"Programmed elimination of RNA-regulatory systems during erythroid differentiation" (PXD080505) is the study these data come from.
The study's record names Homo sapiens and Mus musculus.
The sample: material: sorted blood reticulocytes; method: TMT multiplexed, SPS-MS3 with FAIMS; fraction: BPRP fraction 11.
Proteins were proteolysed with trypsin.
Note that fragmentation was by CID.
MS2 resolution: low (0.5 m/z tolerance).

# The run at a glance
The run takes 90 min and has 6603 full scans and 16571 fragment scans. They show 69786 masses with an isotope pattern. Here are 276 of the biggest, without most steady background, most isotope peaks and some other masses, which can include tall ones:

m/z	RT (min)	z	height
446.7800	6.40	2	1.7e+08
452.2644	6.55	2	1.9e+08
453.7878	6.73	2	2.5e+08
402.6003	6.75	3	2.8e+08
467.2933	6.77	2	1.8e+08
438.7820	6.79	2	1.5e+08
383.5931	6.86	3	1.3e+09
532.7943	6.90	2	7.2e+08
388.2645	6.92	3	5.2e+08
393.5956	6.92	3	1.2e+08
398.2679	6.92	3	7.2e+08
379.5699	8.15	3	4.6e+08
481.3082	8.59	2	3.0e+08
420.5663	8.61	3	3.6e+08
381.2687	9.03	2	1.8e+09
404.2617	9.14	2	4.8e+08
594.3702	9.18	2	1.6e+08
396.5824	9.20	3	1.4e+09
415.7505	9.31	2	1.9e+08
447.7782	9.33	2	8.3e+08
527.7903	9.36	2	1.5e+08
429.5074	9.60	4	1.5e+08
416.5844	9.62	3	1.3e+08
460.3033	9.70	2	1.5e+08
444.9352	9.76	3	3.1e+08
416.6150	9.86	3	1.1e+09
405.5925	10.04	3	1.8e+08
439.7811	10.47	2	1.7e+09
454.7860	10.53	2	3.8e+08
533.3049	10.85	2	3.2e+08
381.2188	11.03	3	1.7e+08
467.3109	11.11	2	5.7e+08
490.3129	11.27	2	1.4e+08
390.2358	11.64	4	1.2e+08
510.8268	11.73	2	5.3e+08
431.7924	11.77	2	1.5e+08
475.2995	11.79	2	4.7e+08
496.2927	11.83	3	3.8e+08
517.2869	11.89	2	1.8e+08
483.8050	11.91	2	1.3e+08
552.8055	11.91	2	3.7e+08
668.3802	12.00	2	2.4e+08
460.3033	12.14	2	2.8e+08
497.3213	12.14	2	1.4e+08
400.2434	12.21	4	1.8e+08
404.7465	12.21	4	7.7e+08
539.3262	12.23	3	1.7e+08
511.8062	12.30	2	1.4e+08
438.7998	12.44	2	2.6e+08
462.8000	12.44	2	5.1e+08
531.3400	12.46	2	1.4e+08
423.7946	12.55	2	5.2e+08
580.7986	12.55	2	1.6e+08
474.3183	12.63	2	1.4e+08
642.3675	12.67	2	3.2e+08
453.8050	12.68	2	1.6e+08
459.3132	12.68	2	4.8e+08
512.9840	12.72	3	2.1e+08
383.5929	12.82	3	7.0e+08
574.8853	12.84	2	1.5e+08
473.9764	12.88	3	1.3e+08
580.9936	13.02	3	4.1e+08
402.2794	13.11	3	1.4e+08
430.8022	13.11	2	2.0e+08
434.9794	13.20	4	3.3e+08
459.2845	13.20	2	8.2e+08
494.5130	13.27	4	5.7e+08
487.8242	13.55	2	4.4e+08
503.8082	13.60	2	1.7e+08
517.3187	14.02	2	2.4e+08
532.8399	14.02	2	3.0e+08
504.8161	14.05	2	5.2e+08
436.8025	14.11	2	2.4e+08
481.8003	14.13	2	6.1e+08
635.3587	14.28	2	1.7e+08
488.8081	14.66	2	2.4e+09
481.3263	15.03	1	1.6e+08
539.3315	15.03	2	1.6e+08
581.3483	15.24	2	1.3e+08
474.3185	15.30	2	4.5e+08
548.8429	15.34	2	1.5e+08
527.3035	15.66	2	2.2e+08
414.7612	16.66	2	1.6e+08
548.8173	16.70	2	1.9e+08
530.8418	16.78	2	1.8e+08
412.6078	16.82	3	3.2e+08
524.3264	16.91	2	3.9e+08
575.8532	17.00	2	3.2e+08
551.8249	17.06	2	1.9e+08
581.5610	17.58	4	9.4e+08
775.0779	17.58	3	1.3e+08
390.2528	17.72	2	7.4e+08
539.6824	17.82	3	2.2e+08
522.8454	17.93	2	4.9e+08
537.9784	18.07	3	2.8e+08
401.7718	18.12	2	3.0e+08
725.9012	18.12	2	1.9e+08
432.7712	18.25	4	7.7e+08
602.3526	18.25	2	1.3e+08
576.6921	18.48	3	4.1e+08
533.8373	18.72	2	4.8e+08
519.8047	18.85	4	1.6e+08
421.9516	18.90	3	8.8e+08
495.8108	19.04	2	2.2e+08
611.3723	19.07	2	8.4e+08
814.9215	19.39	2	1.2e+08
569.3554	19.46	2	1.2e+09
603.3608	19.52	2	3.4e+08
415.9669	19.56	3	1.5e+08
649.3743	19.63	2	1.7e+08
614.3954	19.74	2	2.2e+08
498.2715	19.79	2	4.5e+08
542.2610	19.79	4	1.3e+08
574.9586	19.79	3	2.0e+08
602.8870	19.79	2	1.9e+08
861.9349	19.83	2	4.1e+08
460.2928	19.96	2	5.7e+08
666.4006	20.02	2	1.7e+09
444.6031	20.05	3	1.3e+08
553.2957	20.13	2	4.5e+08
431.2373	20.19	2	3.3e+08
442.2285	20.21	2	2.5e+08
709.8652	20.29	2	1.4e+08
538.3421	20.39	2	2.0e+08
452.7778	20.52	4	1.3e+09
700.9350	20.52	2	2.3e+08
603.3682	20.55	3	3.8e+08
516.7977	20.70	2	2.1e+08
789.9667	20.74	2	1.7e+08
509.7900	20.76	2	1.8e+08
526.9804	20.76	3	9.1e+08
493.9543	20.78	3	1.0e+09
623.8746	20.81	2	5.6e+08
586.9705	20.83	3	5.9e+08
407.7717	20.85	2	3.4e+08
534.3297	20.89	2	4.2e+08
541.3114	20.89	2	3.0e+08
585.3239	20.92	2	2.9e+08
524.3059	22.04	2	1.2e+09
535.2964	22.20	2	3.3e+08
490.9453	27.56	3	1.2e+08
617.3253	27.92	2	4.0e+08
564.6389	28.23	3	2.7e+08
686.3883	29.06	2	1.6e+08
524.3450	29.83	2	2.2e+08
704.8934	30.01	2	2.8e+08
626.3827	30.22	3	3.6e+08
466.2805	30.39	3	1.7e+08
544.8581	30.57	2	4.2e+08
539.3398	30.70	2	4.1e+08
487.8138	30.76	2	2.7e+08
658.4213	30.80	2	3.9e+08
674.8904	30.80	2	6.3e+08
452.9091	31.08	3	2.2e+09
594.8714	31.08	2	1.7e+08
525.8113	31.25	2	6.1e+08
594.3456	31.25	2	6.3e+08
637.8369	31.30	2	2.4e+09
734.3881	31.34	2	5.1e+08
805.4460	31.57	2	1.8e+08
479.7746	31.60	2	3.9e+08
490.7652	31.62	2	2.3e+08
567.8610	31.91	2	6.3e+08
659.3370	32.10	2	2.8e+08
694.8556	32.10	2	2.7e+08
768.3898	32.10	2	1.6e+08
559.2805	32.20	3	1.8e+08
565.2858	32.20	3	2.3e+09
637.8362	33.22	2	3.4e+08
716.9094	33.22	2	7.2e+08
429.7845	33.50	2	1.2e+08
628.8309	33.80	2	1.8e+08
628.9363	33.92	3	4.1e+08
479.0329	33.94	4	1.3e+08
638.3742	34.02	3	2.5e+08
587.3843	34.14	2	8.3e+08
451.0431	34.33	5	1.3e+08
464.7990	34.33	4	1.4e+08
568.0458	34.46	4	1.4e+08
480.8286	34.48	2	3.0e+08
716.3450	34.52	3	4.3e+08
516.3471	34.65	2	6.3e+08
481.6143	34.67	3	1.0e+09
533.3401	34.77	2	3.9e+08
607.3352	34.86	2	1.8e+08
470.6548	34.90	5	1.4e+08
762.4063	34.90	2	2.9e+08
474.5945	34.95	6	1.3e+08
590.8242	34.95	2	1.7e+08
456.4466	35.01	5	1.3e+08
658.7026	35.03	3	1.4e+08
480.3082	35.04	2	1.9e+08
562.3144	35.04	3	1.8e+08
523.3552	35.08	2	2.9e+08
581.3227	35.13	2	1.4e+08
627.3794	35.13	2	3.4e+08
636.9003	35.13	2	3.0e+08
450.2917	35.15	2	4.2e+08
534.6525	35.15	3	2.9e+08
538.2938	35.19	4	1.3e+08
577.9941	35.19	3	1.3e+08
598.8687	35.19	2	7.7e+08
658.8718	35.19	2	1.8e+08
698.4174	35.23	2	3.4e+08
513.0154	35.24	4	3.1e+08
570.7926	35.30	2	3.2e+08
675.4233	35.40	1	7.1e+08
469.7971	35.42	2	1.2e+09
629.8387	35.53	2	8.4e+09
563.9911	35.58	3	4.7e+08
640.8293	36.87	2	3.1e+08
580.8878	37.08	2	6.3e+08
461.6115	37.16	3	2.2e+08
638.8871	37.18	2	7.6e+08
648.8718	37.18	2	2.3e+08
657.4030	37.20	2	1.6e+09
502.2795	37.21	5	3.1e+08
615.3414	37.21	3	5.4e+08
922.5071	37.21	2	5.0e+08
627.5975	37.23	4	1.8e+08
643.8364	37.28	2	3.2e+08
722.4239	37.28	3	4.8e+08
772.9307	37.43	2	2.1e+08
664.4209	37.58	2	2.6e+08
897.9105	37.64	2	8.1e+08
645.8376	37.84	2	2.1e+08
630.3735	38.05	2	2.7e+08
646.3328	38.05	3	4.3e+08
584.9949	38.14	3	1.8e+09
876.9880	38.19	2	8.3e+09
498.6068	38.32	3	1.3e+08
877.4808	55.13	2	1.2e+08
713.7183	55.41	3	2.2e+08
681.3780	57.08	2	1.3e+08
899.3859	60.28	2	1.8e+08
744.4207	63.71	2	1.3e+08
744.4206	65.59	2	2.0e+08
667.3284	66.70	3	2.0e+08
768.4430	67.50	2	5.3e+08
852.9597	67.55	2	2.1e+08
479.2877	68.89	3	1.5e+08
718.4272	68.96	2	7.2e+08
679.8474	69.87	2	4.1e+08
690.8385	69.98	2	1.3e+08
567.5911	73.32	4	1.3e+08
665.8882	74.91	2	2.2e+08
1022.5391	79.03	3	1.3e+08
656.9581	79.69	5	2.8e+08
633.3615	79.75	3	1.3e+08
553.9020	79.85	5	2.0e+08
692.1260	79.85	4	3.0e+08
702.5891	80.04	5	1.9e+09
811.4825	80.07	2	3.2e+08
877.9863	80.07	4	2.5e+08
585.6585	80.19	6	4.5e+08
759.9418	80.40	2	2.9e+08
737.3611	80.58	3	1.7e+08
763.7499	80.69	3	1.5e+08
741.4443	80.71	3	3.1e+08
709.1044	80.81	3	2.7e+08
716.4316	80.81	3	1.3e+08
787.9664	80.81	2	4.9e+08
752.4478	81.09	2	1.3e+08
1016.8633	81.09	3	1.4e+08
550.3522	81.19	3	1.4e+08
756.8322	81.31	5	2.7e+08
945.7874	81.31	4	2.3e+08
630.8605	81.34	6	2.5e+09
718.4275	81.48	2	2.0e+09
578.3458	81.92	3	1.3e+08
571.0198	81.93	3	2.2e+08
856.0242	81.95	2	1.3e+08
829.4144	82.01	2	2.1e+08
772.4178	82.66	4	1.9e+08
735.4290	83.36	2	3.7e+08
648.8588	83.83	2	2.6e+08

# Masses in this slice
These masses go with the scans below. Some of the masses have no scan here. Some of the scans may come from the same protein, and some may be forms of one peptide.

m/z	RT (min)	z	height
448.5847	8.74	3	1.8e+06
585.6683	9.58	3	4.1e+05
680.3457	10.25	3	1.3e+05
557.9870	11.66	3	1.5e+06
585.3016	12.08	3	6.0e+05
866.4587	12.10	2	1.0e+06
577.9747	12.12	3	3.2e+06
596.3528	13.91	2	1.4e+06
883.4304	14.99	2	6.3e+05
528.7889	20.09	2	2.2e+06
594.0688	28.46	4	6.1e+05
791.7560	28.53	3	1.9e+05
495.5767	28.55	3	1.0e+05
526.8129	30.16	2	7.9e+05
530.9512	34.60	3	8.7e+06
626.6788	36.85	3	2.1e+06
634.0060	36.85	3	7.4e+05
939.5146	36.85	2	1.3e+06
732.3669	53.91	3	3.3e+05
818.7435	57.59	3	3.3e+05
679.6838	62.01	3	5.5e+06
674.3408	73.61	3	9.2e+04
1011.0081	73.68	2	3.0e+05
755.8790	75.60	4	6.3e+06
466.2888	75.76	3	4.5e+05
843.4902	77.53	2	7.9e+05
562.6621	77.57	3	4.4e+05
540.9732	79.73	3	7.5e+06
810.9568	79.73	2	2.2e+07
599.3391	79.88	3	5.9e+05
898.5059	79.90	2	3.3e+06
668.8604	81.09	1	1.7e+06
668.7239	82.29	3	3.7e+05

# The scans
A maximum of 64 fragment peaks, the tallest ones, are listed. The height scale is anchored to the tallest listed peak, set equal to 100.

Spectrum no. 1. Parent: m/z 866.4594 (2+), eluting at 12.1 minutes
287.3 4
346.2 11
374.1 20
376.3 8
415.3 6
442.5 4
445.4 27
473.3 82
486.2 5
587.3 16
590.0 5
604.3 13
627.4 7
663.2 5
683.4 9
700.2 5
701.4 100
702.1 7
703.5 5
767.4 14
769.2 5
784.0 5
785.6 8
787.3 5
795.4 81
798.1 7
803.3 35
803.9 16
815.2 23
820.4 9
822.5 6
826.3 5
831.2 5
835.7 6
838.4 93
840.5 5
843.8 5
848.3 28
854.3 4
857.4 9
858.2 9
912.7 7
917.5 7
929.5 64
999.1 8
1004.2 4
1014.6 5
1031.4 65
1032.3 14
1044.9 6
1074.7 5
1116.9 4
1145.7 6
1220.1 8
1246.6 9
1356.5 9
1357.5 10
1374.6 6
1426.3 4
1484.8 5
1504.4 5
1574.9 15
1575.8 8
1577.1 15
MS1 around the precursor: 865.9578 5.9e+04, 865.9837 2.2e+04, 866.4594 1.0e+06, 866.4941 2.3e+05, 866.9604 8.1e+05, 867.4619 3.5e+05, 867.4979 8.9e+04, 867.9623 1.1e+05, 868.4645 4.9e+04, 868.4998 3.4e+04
Possible peptides:
#1 [TMT6plex]-QQTTDNNPPMK[TMT6plex] (prob. 0.99)
Labelled peaks: 376.3 (y1), 486.2 (b2), 587.3 (b3), 604.3 (y3), 683.4 (y4-H2O), 701.4 (y4), 803.3 (b5), 815.2 (y5), 857.4 (p-H2O++), 917.5 (b6), 929.5 (y6), 1031.4 (b7), 1032.3 (b7 isotope), 1145.7 (y8), 1246.6 (y9), 1356.5 (b10), 1357.5 (y10-NH3), 1374.6 (y10)

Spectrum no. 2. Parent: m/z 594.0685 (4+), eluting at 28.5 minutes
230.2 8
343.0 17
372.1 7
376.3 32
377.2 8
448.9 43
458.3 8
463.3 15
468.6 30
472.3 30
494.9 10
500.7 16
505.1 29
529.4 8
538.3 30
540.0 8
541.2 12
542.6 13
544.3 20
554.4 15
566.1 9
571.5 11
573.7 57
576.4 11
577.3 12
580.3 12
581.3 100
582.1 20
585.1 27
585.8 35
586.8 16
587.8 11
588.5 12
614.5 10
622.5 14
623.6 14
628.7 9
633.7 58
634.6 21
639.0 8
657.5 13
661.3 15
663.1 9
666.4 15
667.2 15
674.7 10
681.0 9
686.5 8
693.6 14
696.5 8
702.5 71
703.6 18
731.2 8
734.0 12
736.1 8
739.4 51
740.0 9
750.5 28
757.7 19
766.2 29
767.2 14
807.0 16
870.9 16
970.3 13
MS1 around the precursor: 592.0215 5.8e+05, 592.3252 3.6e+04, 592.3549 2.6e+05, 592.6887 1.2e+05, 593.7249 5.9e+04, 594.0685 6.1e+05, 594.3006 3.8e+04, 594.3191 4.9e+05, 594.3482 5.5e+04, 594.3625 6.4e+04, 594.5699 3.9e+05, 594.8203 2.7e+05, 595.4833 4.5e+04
Possible peptides:
#1 [TMT6plex]-LEQNQQHLQELQQEK[TMT6plex] + a sodium ion in place of a proton (+21.982 Da) (site open) (prob. 0.90)
Labelled peaks: 376.3 (y1), 377.2 (y1 isotope), 472.3 (b2), 577.3 (y7++), 633.7 (y8++ or y3), 686.5 (a4), 696.5 (b4-H2O), 702.5 (y9++), 750.5 (b10++), 807.0 (b11++), 870.9 (b12++), 970.3 (b6)

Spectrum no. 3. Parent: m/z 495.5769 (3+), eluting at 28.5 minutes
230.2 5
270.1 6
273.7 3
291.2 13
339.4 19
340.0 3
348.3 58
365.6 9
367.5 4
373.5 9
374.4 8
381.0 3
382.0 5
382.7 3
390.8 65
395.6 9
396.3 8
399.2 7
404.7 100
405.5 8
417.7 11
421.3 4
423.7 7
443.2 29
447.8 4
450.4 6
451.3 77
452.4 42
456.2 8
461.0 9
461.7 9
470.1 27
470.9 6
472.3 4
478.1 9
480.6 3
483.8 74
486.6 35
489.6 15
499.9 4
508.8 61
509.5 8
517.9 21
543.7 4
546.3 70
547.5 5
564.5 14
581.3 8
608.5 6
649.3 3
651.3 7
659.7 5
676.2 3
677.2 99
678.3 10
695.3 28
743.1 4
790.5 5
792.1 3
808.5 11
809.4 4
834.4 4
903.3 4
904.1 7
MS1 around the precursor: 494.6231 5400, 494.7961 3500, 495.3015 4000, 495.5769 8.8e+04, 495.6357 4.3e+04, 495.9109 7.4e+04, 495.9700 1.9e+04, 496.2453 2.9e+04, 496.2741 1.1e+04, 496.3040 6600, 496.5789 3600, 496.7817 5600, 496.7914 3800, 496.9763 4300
Possible peptides:
#1 [TMT6plex]-HVDNIMFENH (prob. 0.99)
Labelled peaks: 270.1 (y2), 291.2 (b3++), 348.3 (b4++), 395.6 (y6++ or b5-H2O++), 399.2 (y3), 404.7 (b5++), 470.1 (b6++), 489.6 (p-H2O+++), 546.3 (y4), 581.3 (b3), 608.5 (b8++), 677.2 (y5), 678.3 (y5 isotope), 695.3 (b4), 808.5 (b5), 809.4 (b5 isotope)

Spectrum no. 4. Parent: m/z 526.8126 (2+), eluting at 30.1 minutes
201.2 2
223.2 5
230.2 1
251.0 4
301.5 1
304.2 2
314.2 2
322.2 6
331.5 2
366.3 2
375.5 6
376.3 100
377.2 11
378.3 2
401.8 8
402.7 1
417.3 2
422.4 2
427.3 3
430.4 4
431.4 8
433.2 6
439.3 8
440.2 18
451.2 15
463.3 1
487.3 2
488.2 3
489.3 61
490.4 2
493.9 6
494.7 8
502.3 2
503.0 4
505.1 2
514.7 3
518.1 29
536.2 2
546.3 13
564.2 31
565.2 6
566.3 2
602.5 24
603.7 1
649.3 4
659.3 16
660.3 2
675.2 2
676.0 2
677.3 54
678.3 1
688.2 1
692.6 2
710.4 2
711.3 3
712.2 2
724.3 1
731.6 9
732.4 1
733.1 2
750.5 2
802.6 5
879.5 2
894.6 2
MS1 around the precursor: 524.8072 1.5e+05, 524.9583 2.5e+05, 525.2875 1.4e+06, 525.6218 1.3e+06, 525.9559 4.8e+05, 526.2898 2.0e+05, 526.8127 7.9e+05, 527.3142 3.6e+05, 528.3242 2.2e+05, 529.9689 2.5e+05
Possible peptides:
#1 SYAELIK[TMT6plex] (prob. 0.98)
Labelled peaks: 223.2 (a2), 251.0 (b2), 322.2 (b3), 366.3 (y4++), 376.3 (y1), 377.2 (y1 isotope), 401.8 (y5++), 433.2 (b4-H2O), 451.2 (b4), 489.3 (y2), 490.4 (y2 isotope), 518.1 (p-H2O++), 536.2 (a5), 546.3 (b5-H2O), 564.2 (b5), 565.2 (b5 isotope), 602.5 (y3), 649.3 (a6), 659.3 (b6-H2O), 660.3 (b6-H2O isotope), 677.3 (b6), 678.3 (b6 isotope), 731.6 (y4), 732.4 (y4 isotope), 802.6 (y5)

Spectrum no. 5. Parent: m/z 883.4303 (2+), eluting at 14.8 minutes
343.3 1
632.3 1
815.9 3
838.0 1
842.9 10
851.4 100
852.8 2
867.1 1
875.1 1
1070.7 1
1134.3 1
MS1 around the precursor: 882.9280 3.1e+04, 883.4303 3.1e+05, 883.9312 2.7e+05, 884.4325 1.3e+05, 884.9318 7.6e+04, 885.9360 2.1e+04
Possible peptides:
#1 [TMT6plex]-LC[Carbamidomethyl]ENGNM[Oxidation]NNVVTR (prob. 0.60)
#2 something else (prob. 0.40)
Labelled peaks: 343.3 (b1), 632.3 (b3)

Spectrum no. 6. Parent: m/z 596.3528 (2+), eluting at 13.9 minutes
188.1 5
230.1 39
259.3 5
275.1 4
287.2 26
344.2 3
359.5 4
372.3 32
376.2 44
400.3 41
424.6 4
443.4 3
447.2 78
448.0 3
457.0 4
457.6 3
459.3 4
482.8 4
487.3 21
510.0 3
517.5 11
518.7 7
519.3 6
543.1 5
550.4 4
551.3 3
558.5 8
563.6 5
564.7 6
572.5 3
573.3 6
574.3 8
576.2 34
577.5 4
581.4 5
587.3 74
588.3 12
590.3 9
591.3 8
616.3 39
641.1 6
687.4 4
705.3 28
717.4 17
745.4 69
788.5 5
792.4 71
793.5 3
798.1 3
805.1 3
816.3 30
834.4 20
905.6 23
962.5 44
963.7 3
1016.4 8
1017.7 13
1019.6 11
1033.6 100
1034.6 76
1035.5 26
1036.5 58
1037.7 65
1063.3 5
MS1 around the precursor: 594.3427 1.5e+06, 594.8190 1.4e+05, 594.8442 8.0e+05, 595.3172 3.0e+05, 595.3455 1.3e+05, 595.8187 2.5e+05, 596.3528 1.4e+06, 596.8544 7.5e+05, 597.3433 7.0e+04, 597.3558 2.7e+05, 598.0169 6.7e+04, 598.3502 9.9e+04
Possible peptides:
#1 [TMT6plex]-GLSEEAK[TMT6plex] (prob. 0.99)
Labelled peaks: 259.3 (a1), 287.2 (b1), 372.3 (a2), 376.2 (y1), 400.3 (b2), 447.2 (y2), 459.3 (a3), 487.3 (b3), 576.2 (y3), 587.3 (p-H2O++), 616.3 (b4), 687.4 (y4-H2O), 705.3 (y4), 717.4 (a5), 745.4 (b5), 792.4 (y5), 793.5 (y5 isotope), 816.3 (b6), 905.6 (y6)

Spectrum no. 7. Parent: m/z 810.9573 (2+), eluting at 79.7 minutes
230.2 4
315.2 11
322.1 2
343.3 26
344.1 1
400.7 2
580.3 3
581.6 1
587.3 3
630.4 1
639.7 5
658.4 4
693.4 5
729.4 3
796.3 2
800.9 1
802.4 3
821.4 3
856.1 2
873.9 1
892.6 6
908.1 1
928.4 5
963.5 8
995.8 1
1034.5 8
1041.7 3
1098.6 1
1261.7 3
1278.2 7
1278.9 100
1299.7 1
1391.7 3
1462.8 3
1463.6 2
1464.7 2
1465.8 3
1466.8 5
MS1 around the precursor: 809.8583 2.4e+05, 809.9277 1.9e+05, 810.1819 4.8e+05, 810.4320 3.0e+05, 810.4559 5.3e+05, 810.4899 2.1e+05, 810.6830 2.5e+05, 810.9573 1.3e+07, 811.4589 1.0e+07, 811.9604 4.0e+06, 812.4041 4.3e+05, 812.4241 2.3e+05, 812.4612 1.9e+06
Possible peptides:
#1 [TMT6plex]-LPFAAAQIGNSFR (prob. 0.99)
Labelled peaks: 315.2 (a1), 322.1 (y2), 343.3 (b1), 580.3 (y5), 587.3 (b3), 630.4 (a4), 639.7 (y12++), 658.4 (b4), 693.4 (y6), 729.4 (b5), 821.4 (y7), 892.6 (y8), 928.4 (b7), 963.5 (y9), 1034.5 (y10), 1041.7 (b8), 1098.6 (b9), 1261.7 (y12-NH3), 1278.9 (y12), 1299.7 (b11)

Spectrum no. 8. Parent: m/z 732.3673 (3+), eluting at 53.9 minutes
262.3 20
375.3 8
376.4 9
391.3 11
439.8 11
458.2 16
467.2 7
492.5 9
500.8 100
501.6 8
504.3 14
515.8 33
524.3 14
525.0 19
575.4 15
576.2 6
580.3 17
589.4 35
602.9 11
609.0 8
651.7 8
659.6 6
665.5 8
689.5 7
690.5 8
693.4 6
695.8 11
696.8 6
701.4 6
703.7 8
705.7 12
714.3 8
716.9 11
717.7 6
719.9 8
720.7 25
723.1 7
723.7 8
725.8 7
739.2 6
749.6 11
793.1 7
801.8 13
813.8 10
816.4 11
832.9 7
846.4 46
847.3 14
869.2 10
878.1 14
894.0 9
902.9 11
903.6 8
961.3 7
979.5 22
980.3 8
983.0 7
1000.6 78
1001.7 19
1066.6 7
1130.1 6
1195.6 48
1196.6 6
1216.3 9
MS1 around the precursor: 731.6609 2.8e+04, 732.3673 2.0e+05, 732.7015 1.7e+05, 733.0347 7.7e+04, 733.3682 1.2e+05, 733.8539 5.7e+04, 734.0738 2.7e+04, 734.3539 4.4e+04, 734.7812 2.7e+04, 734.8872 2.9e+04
Possible peptides:
#1 [TMT6plex]-PMYQETSEPSLQALESR (prob. 0.99)
Labelled peaks: 262.3 (y2), 375.3 (b4++), 391.3 (y3), 439.8 (b5++), 500.8 (y9++), 504.3 (y4), 575.4 (y5), 576.2 (y5 isotope), 589.4 (b8-H2O++), 609.0 (y11++), 659.6 (y12++), 690.5 (b10++), 723.7 (y13++), 749.6 (b4), 816.4 (y7), 846.4 (b13++), 894.0 (b14-H2O++), 902.9 (b14++), 903.6 (y8), 979.5 (b6), 1000.6 (y9), 1001.7 (y9 isotope), 1066.6 (b7), 1195.6 (b8), 1196.6 (b8 isotope)

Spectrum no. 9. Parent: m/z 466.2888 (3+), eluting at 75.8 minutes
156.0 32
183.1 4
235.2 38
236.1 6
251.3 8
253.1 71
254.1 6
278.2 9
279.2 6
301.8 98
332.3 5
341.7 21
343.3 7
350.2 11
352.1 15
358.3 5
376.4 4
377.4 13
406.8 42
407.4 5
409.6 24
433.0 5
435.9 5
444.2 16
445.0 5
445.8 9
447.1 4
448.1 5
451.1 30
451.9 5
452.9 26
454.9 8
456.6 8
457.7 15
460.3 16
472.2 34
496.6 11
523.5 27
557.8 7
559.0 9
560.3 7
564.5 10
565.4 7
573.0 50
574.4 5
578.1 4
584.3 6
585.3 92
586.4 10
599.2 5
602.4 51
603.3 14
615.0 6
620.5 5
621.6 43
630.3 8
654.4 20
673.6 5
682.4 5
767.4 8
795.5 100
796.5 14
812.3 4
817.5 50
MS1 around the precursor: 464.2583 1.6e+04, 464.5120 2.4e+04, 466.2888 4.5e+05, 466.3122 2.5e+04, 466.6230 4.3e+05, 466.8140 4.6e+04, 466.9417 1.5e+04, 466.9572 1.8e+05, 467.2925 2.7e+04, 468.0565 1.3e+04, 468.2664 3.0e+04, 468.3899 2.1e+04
Possible peptides:
#1 [TMT6plex]-IEIPIHIVPH (prob. 0.99)
Labelled peaks: 156.0 (y1), 253.1 (y2), 301.8 (y5++), 341.7 (b4++), 343.3 (b1), 352.1 (y3), 358.3 (y6++), 406.8 (y7++), 444.2 (a2), 457.7 (b6-H2O++), 460.3 (p-H2O+++), 472.2 (b2), 523.5 (b7++), 573.0 (b8++), 585.3 (b3), 586.4 (b3 isotope), 602.4 (y5), 603.3 (y5 isotope), 621.6 (b9++), 654.4 (a4), 682.4 (b4), 795.5 (b5), 796.5 (b5 isotope)

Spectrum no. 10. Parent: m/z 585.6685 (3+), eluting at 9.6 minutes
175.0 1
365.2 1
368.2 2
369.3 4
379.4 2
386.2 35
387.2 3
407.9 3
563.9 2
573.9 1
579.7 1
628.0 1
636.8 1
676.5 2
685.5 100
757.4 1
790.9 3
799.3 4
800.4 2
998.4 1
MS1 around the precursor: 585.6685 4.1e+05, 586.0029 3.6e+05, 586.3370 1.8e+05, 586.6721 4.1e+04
Possible peptides:
#1 [TMT6plex]-K[TMT6plex]GLGPSQQDPNR (prob. 0.99)
Labelled peaks: 369.3 (y3-NH3), 386.2 (y3), 387.2 (y3 isotope), 407.9 (b4++), 676.5 (b9-H2O++), 685.5 (b9++), 790.9 (b11++)

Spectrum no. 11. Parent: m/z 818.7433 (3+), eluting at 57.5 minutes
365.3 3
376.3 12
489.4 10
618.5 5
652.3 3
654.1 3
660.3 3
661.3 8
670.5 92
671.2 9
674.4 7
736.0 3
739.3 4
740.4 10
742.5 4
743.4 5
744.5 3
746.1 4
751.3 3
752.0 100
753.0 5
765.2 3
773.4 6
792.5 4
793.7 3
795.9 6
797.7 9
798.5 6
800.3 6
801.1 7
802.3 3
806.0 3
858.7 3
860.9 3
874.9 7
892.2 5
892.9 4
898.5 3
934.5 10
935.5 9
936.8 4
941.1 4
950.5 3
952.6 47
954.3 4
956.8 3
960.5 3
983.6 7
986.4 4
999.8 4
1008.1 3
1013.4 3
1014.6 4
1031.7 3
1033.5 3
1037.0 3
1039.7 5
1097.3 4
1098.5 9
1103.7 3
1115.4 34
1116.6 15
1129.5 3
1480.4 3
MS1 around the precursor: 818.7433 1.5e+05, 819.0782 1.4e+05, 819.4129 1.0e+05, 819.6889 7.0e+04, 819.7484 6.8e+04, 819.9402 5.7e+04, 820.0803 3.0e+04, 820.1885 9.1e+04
Possible peptides:
#1 YQM[Oxidation]GDQNVYPGPIDNSGLLK[TMT6plex] (prob. 0.90)
Labelled peaks: 376.3 (y1), 489.4 (y2), 670.5 (y11++), 739.3 (b6), 740.4 (b13++), 752.0 (y12++), 797.7 (b14++), 858.7 (y14++), 898.5 (b16++), 934.5 (b8-H2O), 952.6 (b8), 983.6 (b18++), 1098.5 (b9-NH3), 1115.4 (b9), 1116.6 (b9 isotope)

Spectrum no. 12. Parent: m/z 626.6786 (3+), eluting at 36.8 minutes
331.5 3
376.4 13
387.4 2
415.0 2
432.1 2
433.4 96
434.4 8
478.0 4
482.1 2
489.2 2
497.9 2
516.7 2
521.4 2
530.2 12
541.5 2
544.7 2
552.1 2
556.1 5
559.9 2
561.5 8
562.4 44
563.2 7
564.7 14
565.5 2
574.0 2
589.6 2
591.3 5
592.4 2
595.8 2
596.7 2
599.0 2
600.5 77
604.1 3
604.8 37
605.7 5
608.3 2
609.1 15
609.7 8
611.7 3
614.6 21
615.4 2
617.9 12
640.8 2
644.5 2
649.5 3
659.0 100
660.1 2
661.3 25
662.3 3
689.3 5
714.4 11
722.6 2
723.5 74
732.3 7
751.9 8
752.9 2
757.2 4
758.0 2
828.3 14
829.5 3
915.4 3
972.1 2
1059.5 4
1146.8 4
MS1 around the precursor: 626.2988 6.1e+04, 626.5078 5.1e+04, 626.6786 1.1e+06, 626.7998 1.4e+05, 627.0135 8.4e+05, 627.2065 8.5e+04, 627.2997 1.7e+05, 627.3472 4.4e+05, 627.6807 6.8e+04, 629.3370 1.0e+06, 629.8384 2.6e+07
Possible peptides:
#1 [TMT6plex]-ADIDLASGSSAVEGK[TMT6plex] (prob. 0.99)
Labelled peaks: 376.4 (y1), 433.4 (y2), 434.4 (y2 isotope), 530.2 (b9++), 561.5 (y10++), 562.4 (y3), 563.2 (y3 isotope), 564.7 (b10-H2O++), 600.5 (b11-H2O++), 609.7 (b11++), 617.9 (y11++), 659.0 (b12++), 661.3 (y4), 662.3 (y4 isotope), 714.4 (y5-H2O or b13-H2O++), 723.5 (b13++), 732.3 (y5), 751.9 (b14++), 757.2 (b5), 828.3 (b6), 829.5 (b6 isotope), 915.4 (b7), 1059.5 (b9)

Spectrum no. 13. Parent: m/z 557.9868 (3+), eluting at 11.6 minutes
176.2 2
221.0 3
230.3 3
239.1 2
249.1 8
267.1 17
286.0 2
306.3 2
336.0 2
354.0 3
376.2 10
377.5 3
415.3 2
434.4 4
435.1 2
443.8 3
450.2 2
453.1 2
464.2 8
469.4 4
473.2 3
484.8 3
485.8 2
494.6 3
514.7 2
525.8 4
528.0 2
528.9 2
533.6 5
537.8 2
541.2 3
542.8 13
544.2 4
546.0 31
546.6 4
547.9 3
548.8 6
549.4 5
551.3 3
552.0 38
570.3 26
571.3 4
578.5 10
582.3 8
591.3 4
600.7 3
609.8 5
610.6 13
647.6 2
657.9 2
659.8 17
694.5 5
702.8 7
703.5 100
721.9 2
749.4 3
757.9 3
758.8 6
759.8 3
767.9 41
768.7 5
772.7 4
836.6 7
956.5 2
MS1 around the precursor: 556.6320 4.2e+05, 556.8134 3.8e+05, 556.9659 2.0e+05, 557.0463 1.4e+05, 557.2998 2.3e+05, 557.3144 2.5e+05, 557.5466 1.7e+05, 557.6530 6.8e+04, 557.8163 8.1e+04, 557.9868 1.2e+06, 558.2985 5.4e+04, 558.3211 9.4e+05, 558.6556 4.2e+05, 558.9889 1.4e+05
Possible peptides:
#1 HESVEYK[TMT6plex]PPK[TMT6plex] (prob. 0.99)
Labelled peaks: 249.1 (b2-H2O), 267.1 (b2), 354.0 (b3), 376.2 (y1), 453.1 (b4), 464.2 (y4++), 473.2 (y2), 542.8 (b7-H2O++), 546.0 (y5++), 570.3 (y3), 571.3 (y3 isotope), 582.3 (b5), 610.6 (y6++), 659.8 (y7++), 703.5 (y8++), 767.9 (y9++)

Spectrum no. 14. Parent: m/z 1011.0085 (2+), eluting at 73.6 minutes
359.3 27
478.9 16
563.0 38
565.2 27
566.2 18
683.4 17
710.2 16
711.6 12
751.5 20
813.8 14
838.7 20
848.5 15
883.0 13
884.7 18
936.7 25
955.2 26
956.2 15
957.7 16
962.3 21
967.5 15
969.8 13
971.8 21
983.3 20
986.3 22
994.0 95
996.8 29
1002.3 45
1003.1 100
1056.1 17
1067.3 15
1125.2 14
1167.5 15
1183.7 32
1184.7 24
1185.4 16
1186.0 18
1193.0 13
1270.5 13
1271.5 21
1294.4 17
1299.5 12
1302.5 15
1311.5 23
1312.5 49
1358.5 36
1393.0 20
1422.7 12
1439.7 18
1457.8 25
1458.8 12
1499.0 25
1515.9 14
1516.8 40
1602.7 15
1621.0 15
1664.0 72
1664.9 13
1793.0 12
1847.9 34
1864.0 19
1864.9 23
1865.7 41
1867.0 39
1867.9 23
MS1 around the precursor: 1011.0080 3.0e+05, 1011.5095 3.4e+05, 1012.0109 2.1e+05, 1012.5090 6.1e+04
Possible peptides:
#1 [TMT6plex]-EFGFQNNGFSVYINR (prob. 0.99)
Labelled peaks: 359.3 (b1), 563.0 (b3), 565.2 (y4), 710.2 (b4), 751.5 (y6), 955.2 (y8), 956.2 (y8 isotope), 1002.3 (p-H2O++), 1183.7 (y10), 1184.7 (y10 isotope), 1270.5 (b9), 1294.4 (y11-NH3), 1311.5 (y11), 1439.7 (b11-NH3), 1602.7 (b12-NH3)

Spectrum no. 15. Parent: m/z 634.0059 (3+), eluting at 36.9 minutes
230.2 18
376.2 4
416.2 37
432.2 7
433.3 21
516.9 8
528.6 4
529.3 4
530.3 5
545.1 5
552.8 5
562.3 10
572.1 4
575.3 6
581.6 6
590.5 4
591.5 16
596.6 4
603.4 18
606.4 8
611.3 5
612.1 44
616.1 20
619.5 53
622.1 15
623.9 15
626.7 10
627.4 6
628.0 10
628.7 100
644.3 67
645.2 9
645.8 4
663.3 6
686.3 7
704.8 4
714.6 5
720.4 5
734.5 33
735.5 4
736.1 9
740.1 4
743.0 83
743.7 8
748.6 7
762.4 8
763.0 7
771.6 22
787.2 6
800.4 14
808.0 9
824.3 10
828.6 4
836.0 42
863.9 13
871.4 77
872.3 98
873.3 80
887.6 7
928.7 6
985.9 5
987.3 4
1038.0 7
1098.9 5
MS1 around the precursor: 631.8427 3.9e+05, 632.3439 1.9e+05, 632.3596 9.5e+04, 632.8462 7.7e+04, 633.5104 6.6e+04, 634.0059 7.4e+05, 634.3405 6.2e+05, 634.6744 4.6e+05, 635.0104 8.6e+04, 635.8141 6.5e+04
Compared with scan 12, the neutral mass is about 21.98 Da heavier. Shared peaks include scan 12's b6, b9++, y1 and y2. Shifted by that mass, divided by the ion's charge: that scan's b13++ to 734.5, b14++ to 763.0, y11++ to 628.7.
Possible peptides:
#1 [TMT6plex]-ADIDLASGSSAVEGK[TMT6plex] and a sodium ion in place of a proton (+21.982 Da), position not fixed by the fragments (prob. 0.90)
Labelled peaks: 376.2 (y1), 416.2 (b2), 433.3 (y2), 529.3 (b3), 530.3 (b9++), 628.0 (p-H2O+++), 628.7 (y11++), 644.3 (b4), 645.2 (b4 isotope), 686.3 (y12++), 734.5 (b13++), 743.0 (y13++), 763.0 (b14++), 800.4 (y14++ or a6), 824.3 (y6-NH3), 828.6 (b6), 928.7 (y7)

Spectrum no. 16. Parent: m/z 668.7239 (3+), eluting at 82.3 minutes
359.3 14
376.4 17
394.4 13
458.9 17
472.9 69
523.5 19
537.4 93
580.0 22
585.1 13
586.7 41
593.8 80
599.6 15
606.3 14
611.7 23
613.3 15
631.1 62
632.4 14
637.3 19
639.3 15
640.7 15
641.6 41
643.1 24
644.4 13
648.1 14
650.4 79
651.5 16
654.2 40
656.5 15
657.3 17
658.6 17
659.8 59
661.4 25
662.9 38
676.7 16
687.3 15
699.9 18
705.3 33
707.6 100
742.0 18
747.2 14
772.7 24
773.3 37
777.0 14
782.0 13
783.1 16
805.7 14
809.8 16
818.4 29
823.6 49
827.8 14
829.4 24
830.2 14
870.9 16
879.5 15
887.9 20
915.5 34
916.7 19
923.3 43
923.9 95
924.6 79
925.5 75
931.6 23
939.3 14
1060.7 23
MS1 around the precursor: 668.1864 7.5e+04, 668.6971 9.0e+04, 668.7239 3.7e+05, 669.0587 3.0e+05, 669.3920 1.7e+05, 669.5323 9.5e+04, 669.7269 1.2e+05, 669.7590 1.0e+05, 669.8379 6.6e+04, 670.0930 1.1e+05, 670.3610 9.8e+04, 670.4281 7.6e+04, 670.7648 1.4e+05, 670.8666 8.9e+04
Possible peptides:
#1 [TMT6plex]-EK[TMT6plex]VEEILNMLTAR (prob. 0.99)
Labelled peaks: 359.3 (b1), 472.9 (b4++), 537.4 (b5++), 593.8 (b6++), 641.6 (b7-H2O++), 650.4 (b7++), 662.9 (p-H2O+++), 705.3 (y6), 707.6 (b8++), 773.3 (b9++), 818.4 (y7), 823.6 (y12++), 915.5 (b12++), 931.6 (y8), 1060.7 (y9)

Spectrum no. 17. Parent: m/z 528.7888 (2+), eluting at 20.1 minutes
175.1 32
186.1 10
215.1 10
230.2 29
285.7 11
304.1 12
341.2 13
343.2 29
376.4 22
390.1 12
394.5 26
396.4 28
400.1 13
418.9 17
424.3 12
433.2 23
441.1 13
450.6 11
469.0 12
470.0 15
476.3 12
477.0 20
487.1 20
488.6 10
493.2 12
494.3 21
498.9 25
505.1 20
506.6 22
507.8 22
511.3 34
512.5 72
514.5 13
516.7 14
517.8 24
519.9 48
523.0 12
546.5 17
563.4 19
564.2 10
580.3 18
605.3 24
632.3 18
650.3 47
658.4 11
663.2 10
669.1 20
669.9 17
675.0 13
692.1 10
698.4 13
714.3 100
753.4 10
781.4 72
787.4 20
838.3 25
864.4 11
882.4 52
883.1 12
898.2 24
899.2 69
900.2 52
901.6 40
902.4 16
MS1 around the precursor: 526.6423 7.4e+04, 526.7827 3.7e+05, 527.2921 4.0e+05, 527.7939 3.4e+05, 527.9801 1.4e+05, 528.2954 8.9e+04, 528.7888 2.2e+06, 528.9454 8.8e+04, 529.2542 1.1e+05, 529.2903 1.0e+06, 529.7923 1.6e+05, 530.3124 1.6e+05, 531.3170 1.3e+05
Possible peptides:
#1 [TMT6plex]-LGYSMTR (prob. 0.95)
Labelled peaks: 175.1 (y1), 343.2 (b1), 390.1 (y3-NH3), 400.1 (b2), 494.3 (y4), 519.9 (p-H2O++), 563.4 (b3), 632.3 (b4-H2O), 650.3 (b4), 714.3 (y6), 781.4 (b5), 864.4 (b6-H2O), 882.4 (b6)

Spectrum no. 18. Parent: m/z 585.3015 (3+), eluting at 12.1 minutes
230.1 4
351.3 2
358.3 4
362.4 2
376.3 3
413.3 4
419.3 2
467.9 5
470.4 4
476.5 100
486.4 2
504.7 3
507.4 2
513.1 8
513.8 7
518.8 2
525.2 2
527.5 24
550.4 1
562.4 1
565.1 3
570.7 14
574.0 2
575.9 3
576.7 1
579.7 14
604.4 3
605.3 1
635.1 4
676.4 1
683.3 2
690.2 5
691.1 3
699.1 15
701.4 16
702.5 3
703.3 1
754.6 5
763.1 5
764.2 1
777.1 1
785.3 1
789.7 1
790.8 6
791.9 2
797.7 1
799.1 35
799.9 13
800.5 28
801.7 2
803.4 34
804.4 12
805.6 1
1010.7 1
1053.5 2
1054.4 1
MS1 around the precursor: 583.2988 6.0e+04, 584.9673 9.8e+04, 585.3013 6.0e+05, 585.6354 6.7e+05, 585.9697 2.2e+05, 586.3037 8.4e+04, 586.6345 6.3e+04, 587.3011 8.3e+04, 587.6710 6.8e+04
Possible peptides: not identified

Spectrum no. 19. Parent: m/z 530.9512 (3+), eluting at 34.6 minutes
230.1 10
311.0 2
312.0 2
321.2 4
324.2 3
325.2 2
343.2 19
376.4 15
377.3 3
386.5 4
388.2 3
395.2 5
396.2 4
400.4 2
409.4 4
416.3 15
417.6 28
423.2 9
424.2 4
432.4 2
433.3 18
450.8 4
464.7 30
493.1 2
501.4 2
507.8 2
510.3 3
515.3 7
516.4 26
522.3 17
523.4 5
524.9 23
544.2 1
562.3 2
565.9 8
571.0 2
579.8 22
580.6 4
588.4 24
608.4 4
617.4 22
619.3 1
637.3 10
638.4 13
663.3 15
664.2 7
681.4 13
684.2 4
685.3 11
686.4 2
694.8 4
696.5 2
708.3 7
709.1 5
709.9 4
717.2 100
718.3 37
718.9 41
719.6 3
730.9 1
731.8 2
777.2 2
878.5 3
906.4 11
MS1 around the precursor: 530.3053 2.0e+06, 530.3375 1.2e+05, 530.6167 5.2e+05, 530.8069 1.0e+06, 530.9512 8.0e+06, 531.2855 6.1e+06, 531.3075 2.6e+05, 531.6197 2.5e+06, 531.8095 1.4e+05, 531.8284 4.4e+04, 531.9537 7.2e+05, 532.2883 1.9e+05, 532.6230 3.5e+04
Possible peptides: none found

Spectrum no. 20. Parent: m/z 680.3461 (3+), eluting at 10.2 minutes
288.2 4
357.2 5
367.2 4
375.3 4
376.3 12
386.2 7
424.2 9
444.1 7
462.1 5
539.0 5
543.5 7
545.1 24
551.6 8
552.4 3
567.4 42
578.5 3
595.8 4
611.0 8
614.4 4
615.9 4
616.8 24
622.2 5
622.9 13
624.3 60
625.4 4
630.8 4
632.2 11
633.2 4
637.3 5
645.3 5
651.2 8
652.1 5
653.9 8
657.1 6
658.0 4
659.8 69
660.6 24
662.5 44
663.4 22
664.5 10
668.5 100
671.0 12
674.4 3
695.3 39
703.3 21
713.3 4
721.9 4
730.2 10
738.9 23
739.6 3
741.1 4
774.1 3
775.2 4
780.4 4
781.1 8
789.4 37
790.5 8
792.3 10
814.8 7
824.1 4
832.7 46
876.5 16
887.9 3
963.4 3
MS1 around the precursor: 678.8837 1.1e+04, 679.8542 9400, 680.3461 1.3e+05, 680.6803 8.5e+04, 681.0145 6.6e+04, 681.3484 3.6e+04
Possible peptides:
#1 [Acetyl]-MNSSTSAANGNDNK[TMT6plex]K[TMT6plex] (prob. 0.99)
Labelled peaks: 288.2 (b2), 376.3 (y1), 444.1 (b4-H2O), 462.1 (b4), 545.1 (b5-H2O), 567.4 (y6++), 622.9 (y14+++), 624.3 (y7++), 632.2 (b6-H2O), 653.9 (b13++), 659.8 (y8++), 695.3 (y9++), 703.3 (b7-H2O), 738.9 (y10++), 789.4 (y11++), 792.3 (b8), 832.7 (b14++ or y12++), 876.5 (y13++), 963.4 (b10)

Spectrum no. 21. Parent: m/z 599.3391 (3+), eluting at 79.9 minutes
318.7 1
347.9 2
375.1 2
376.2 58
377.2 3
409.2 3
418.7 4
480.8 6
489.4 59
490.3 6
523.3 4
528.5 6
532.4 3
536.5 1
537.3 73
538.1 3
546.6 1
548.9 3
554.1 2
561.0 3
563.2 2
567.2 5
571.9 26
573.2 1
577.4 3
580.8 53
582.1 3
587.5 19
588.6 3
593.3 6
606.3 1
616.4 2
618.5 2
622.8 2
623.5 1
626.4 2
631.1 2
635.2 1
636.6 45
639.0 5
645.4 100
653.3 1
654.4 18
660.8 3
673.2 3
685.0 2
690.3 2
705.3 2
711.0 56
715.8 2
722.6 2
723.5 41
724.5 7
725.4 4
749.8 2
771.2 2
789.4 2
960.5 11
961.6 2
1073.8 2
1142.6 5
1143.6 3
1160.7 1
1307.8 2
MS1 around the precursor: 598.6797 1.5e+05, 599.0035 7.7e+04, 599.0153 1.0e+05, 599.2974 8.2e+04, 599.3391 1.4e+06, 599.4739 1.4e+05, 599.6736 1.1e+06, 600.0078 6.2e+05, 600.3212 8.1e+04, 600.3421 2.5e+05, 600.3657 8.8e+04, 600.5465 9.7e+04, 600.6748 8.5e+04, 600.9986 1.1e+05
Possible peptides:
#1 [TMT6plex]-GMLEEGNLSFLK[TMT6plex] (prob. 0.99)
Labelled peaks: 376.2 (y1), 377.2 (y1 isotope), 480.8 (b7++), 489.4 (y2), 490.3 (y2 isotope), 537.3 (b8++), 571.9 (b9-H2O++), 580.8 (b9++), 618.5 (y3-H2O), 636.6 (y3), 645.4 (b10-H2O++), 654.4 (b10++), 711.0 (b11++), 723.5 (y4), 724.5 (y4 isotope), 789.4 (b5), 960.5 (b7), 961.6 (b7 isotope), 1142.6 (b9-H2O), 1160.7 (b9), 1307.8 (b10)

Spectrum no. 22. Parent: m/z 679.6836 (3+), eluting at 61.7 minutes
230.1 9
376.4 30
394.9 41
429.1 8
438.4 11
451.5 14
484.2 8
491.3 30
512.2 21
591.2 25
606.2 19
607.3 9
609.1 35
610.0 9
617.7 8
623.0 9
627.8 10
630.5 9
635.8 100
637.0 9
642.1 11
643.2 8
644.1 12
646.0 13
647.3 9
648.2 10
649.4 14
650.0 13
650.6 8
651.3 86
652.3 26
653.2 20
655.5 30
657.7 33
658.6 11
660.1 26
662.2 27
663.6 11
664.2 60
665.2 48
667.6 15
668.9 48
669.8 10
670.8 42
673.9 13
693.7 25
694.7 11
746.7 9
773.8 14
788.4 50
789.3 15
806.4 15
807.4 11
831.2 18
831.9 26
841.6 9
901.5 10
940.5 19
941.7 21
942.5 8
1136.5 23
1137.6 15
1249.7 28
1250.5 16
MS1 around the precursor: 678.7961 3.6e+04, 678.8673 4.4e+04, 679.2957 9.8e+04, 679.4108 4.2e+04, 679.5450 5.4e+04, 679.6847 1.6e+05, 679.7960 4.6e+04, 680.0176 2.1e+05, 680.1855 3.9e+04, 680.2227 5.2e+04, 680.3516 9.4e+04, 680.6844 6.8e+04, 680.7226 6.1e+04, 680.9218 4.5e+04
Possible peptides: unassigned

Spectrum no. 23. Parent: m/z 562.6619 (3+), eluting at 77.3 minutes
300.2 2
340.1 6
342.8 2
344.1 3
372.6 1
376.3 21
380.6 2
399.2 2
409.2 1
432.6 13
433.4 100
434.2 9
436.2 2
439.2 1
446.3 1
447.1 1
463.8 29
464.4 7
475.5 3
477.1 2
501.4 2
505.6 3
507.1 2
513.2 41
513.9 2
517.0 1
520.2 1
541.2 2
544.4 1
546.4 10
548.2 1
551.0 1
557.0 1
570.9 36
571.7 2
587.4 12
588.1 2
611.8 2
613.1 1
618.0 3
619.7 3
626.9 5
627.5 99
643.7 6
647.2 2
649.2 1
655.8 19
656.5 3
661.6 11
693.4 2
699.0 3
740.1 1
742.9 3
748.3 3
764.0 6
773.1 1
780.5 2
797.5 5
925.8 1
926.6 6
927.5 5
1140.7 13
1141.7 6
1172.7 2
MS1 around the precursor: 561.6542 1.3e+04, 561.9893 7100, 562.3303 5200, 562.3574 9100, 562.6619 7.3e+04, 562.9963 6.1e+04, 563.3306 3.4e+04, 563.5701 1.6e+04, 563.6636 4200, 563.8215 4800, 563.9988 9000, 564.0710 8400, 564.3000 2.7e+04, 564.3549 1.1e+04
Possible peptides:
#1 [TMT6plex]-DELPIEVDLGK[TMT6plex] (prob. 0.99)
Labelled peaks: 376.3 (y1), 433.4 (y2), 434.2 (y2 isotope), 463.8 (b6++), 513.2 (b7++), 546.4 (y3), 570.9 (b8++), 587.4 (b3), 627.5 (b9++), 655.8 (b10++), 661.6 (y4), 797.5 (b5), 926.6 (b6), 1140.7 (b8), 1141.7 (b8 isotope)

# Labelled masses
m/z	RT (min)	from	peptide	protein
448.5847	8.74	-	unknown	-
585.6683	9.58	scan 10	[TMT6plex]-K[TMT6plex]GLGPSQQDPNR	Trpv2
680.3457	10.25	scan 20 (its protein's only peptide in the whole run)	[Acetyl]-MNSSTSAANGNDNK[TMT6plex]K[TMT6plex]	Ptbp3 (or a close relative) (rests on one peptide)
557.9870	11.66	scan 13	HESVEYK[TMT6plex]PPK[TMT6plex]	Usp15
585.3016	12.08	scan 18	unknown	-
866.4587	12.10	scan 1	[TMT6plex]-QQTTDNNPPMK[TMT6plex]	Rmnd5a
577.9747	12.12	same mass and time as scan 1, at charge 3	[TMT6plex]-QQTTDNNPPMK[TMT6plex]	Rmnd5a
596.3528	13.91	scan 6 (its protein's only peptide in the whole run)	[TMT6plex]-GLSEEAK[TMT6plex]	Mylk3 (rests on one peptide)
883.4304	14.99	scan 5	[TMT6plex]-LC[Carbamidomethyl]ENGNM[Oxidation]NNVVTR (uncertain)	Usp15, if the peptide is right
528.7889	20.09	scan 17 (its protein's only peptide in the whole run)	[TMT6plex]-LGYSMTR	Tprg1l (rests on one peptide)
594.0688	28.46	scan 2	[TMT6plex]-LEQNQQHLQELQQEK[TMT6plex], carrying a sodium ion in place of a proton (+21.982 Da) at an undetermined site	Brcc3
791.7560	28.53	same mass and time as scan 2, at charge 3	[TMT6plex]-LEQNQQHLQELQQEK[TMT6plex] with a sodium ion in place of a proton (+21.982 Da) (unlocalised)	Brcc3
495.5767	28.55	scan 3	[TMT6plex]-HVDNIMFENH	Nploc4
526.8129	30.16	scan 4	SYAELIK[TMT6plex]	Usp15
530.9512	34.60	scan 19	unknown	-
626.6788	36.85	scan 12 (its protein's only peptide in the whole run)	[TMT6plex]-ADIDLASGSSAVEGK[TMT6plex]	Otud4 (rests on one peptide)
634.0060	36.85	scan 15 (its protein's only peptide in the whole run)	[TMT6plex]-ADIDLASGSSAVEGK[TMT6plex] plus a sodium ion in place of a proton (+21.982 Da), site not determined	Otud4 (rests on one peptide)
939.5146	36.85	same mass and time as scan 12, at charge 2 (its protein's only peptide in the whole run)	[TMT6plex]-ADIDLASGSSAVEGK[TMT6plex]	Otud4 (rests on one peptide)
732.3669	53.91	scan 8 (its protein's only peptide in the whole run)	[TMT6plex]-PMYQETSEPSLQALESR	Aimp2 (rests on one peptide)
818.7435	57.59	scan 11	YQM[Oxidation]GDQNVYPGPIDNSGLLK[TMT6plex]	Usp15
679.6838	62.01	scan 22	unknown	-
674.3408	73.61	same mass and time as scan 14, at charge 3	[TMT6plex]-EFGFQNNGFSVYINR	Nploc4
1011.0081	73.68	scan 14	[TMT6plex]-EFGFQNNGFSVYINR	Nploc4
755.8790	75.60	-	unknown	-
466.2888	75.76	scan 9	[TMT6plex]-IEIPIHIVPH	Brcc3
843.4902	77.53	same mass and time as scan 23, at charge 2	[TMT6plex]-DELPIEVDLGK[TMT6plex]	Rmnd5a
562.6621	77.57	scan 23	[TMT6plex]-DELPIEVDLGK[TMT6plex]	Rmnd5a
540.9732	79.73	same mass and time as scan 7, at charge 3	[TMT6plex]-LPFAAAQIGNSFR	Gars1
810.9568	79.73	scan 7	[TMT6plex]-LPFAAAQIGNSFR	Gars1
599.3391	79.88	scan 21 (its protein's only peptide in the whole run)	[TMT6plex]-GMLEEGNLSFLK[TMT6plex]	Casp8 (rests on one peptide)
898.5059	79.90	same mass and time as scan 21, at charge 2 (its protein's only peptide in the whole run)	[TMT6plex]-GMLEEGNLSFLK[TMT6plex]	Casp8 (rests on one peptide)
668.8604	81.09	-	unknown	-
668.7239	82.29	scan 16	[TMT6plex]-EK[TMT6plex]VEEILNMLTAR	Focad

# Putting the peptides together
- Scans 1 and 23: 2 peptides of E3 ubiquitin-protein ligase RMND5A (Rmnd5a, Q80YQ8). These scans cover residues 316-326 and 341-351 of its 391 residues.
- Scans 2 and 9: 2 peptides of Lys-63-specific deubiquitinase BRCC36 (Brcc3, P46737). These scans cover residues 187-196 and 266-280 of its 291 residues.
- Scans 3 and 14: 2 peptides of Nuclear protein localization protein 4 homolog (Nploc4, P60670). These scans cover residues 36-50 and 222-231 of its 608 residues.
- Scans 4, 11 and 13: 3 peptides of Ubiquitin carboxyl-terminal hydrolase 15 (Usp15, Q8R5H1). These scans cover residues 53-72, 341-347 and 773-782 of its 981 residues. Scan 5 may belong here too.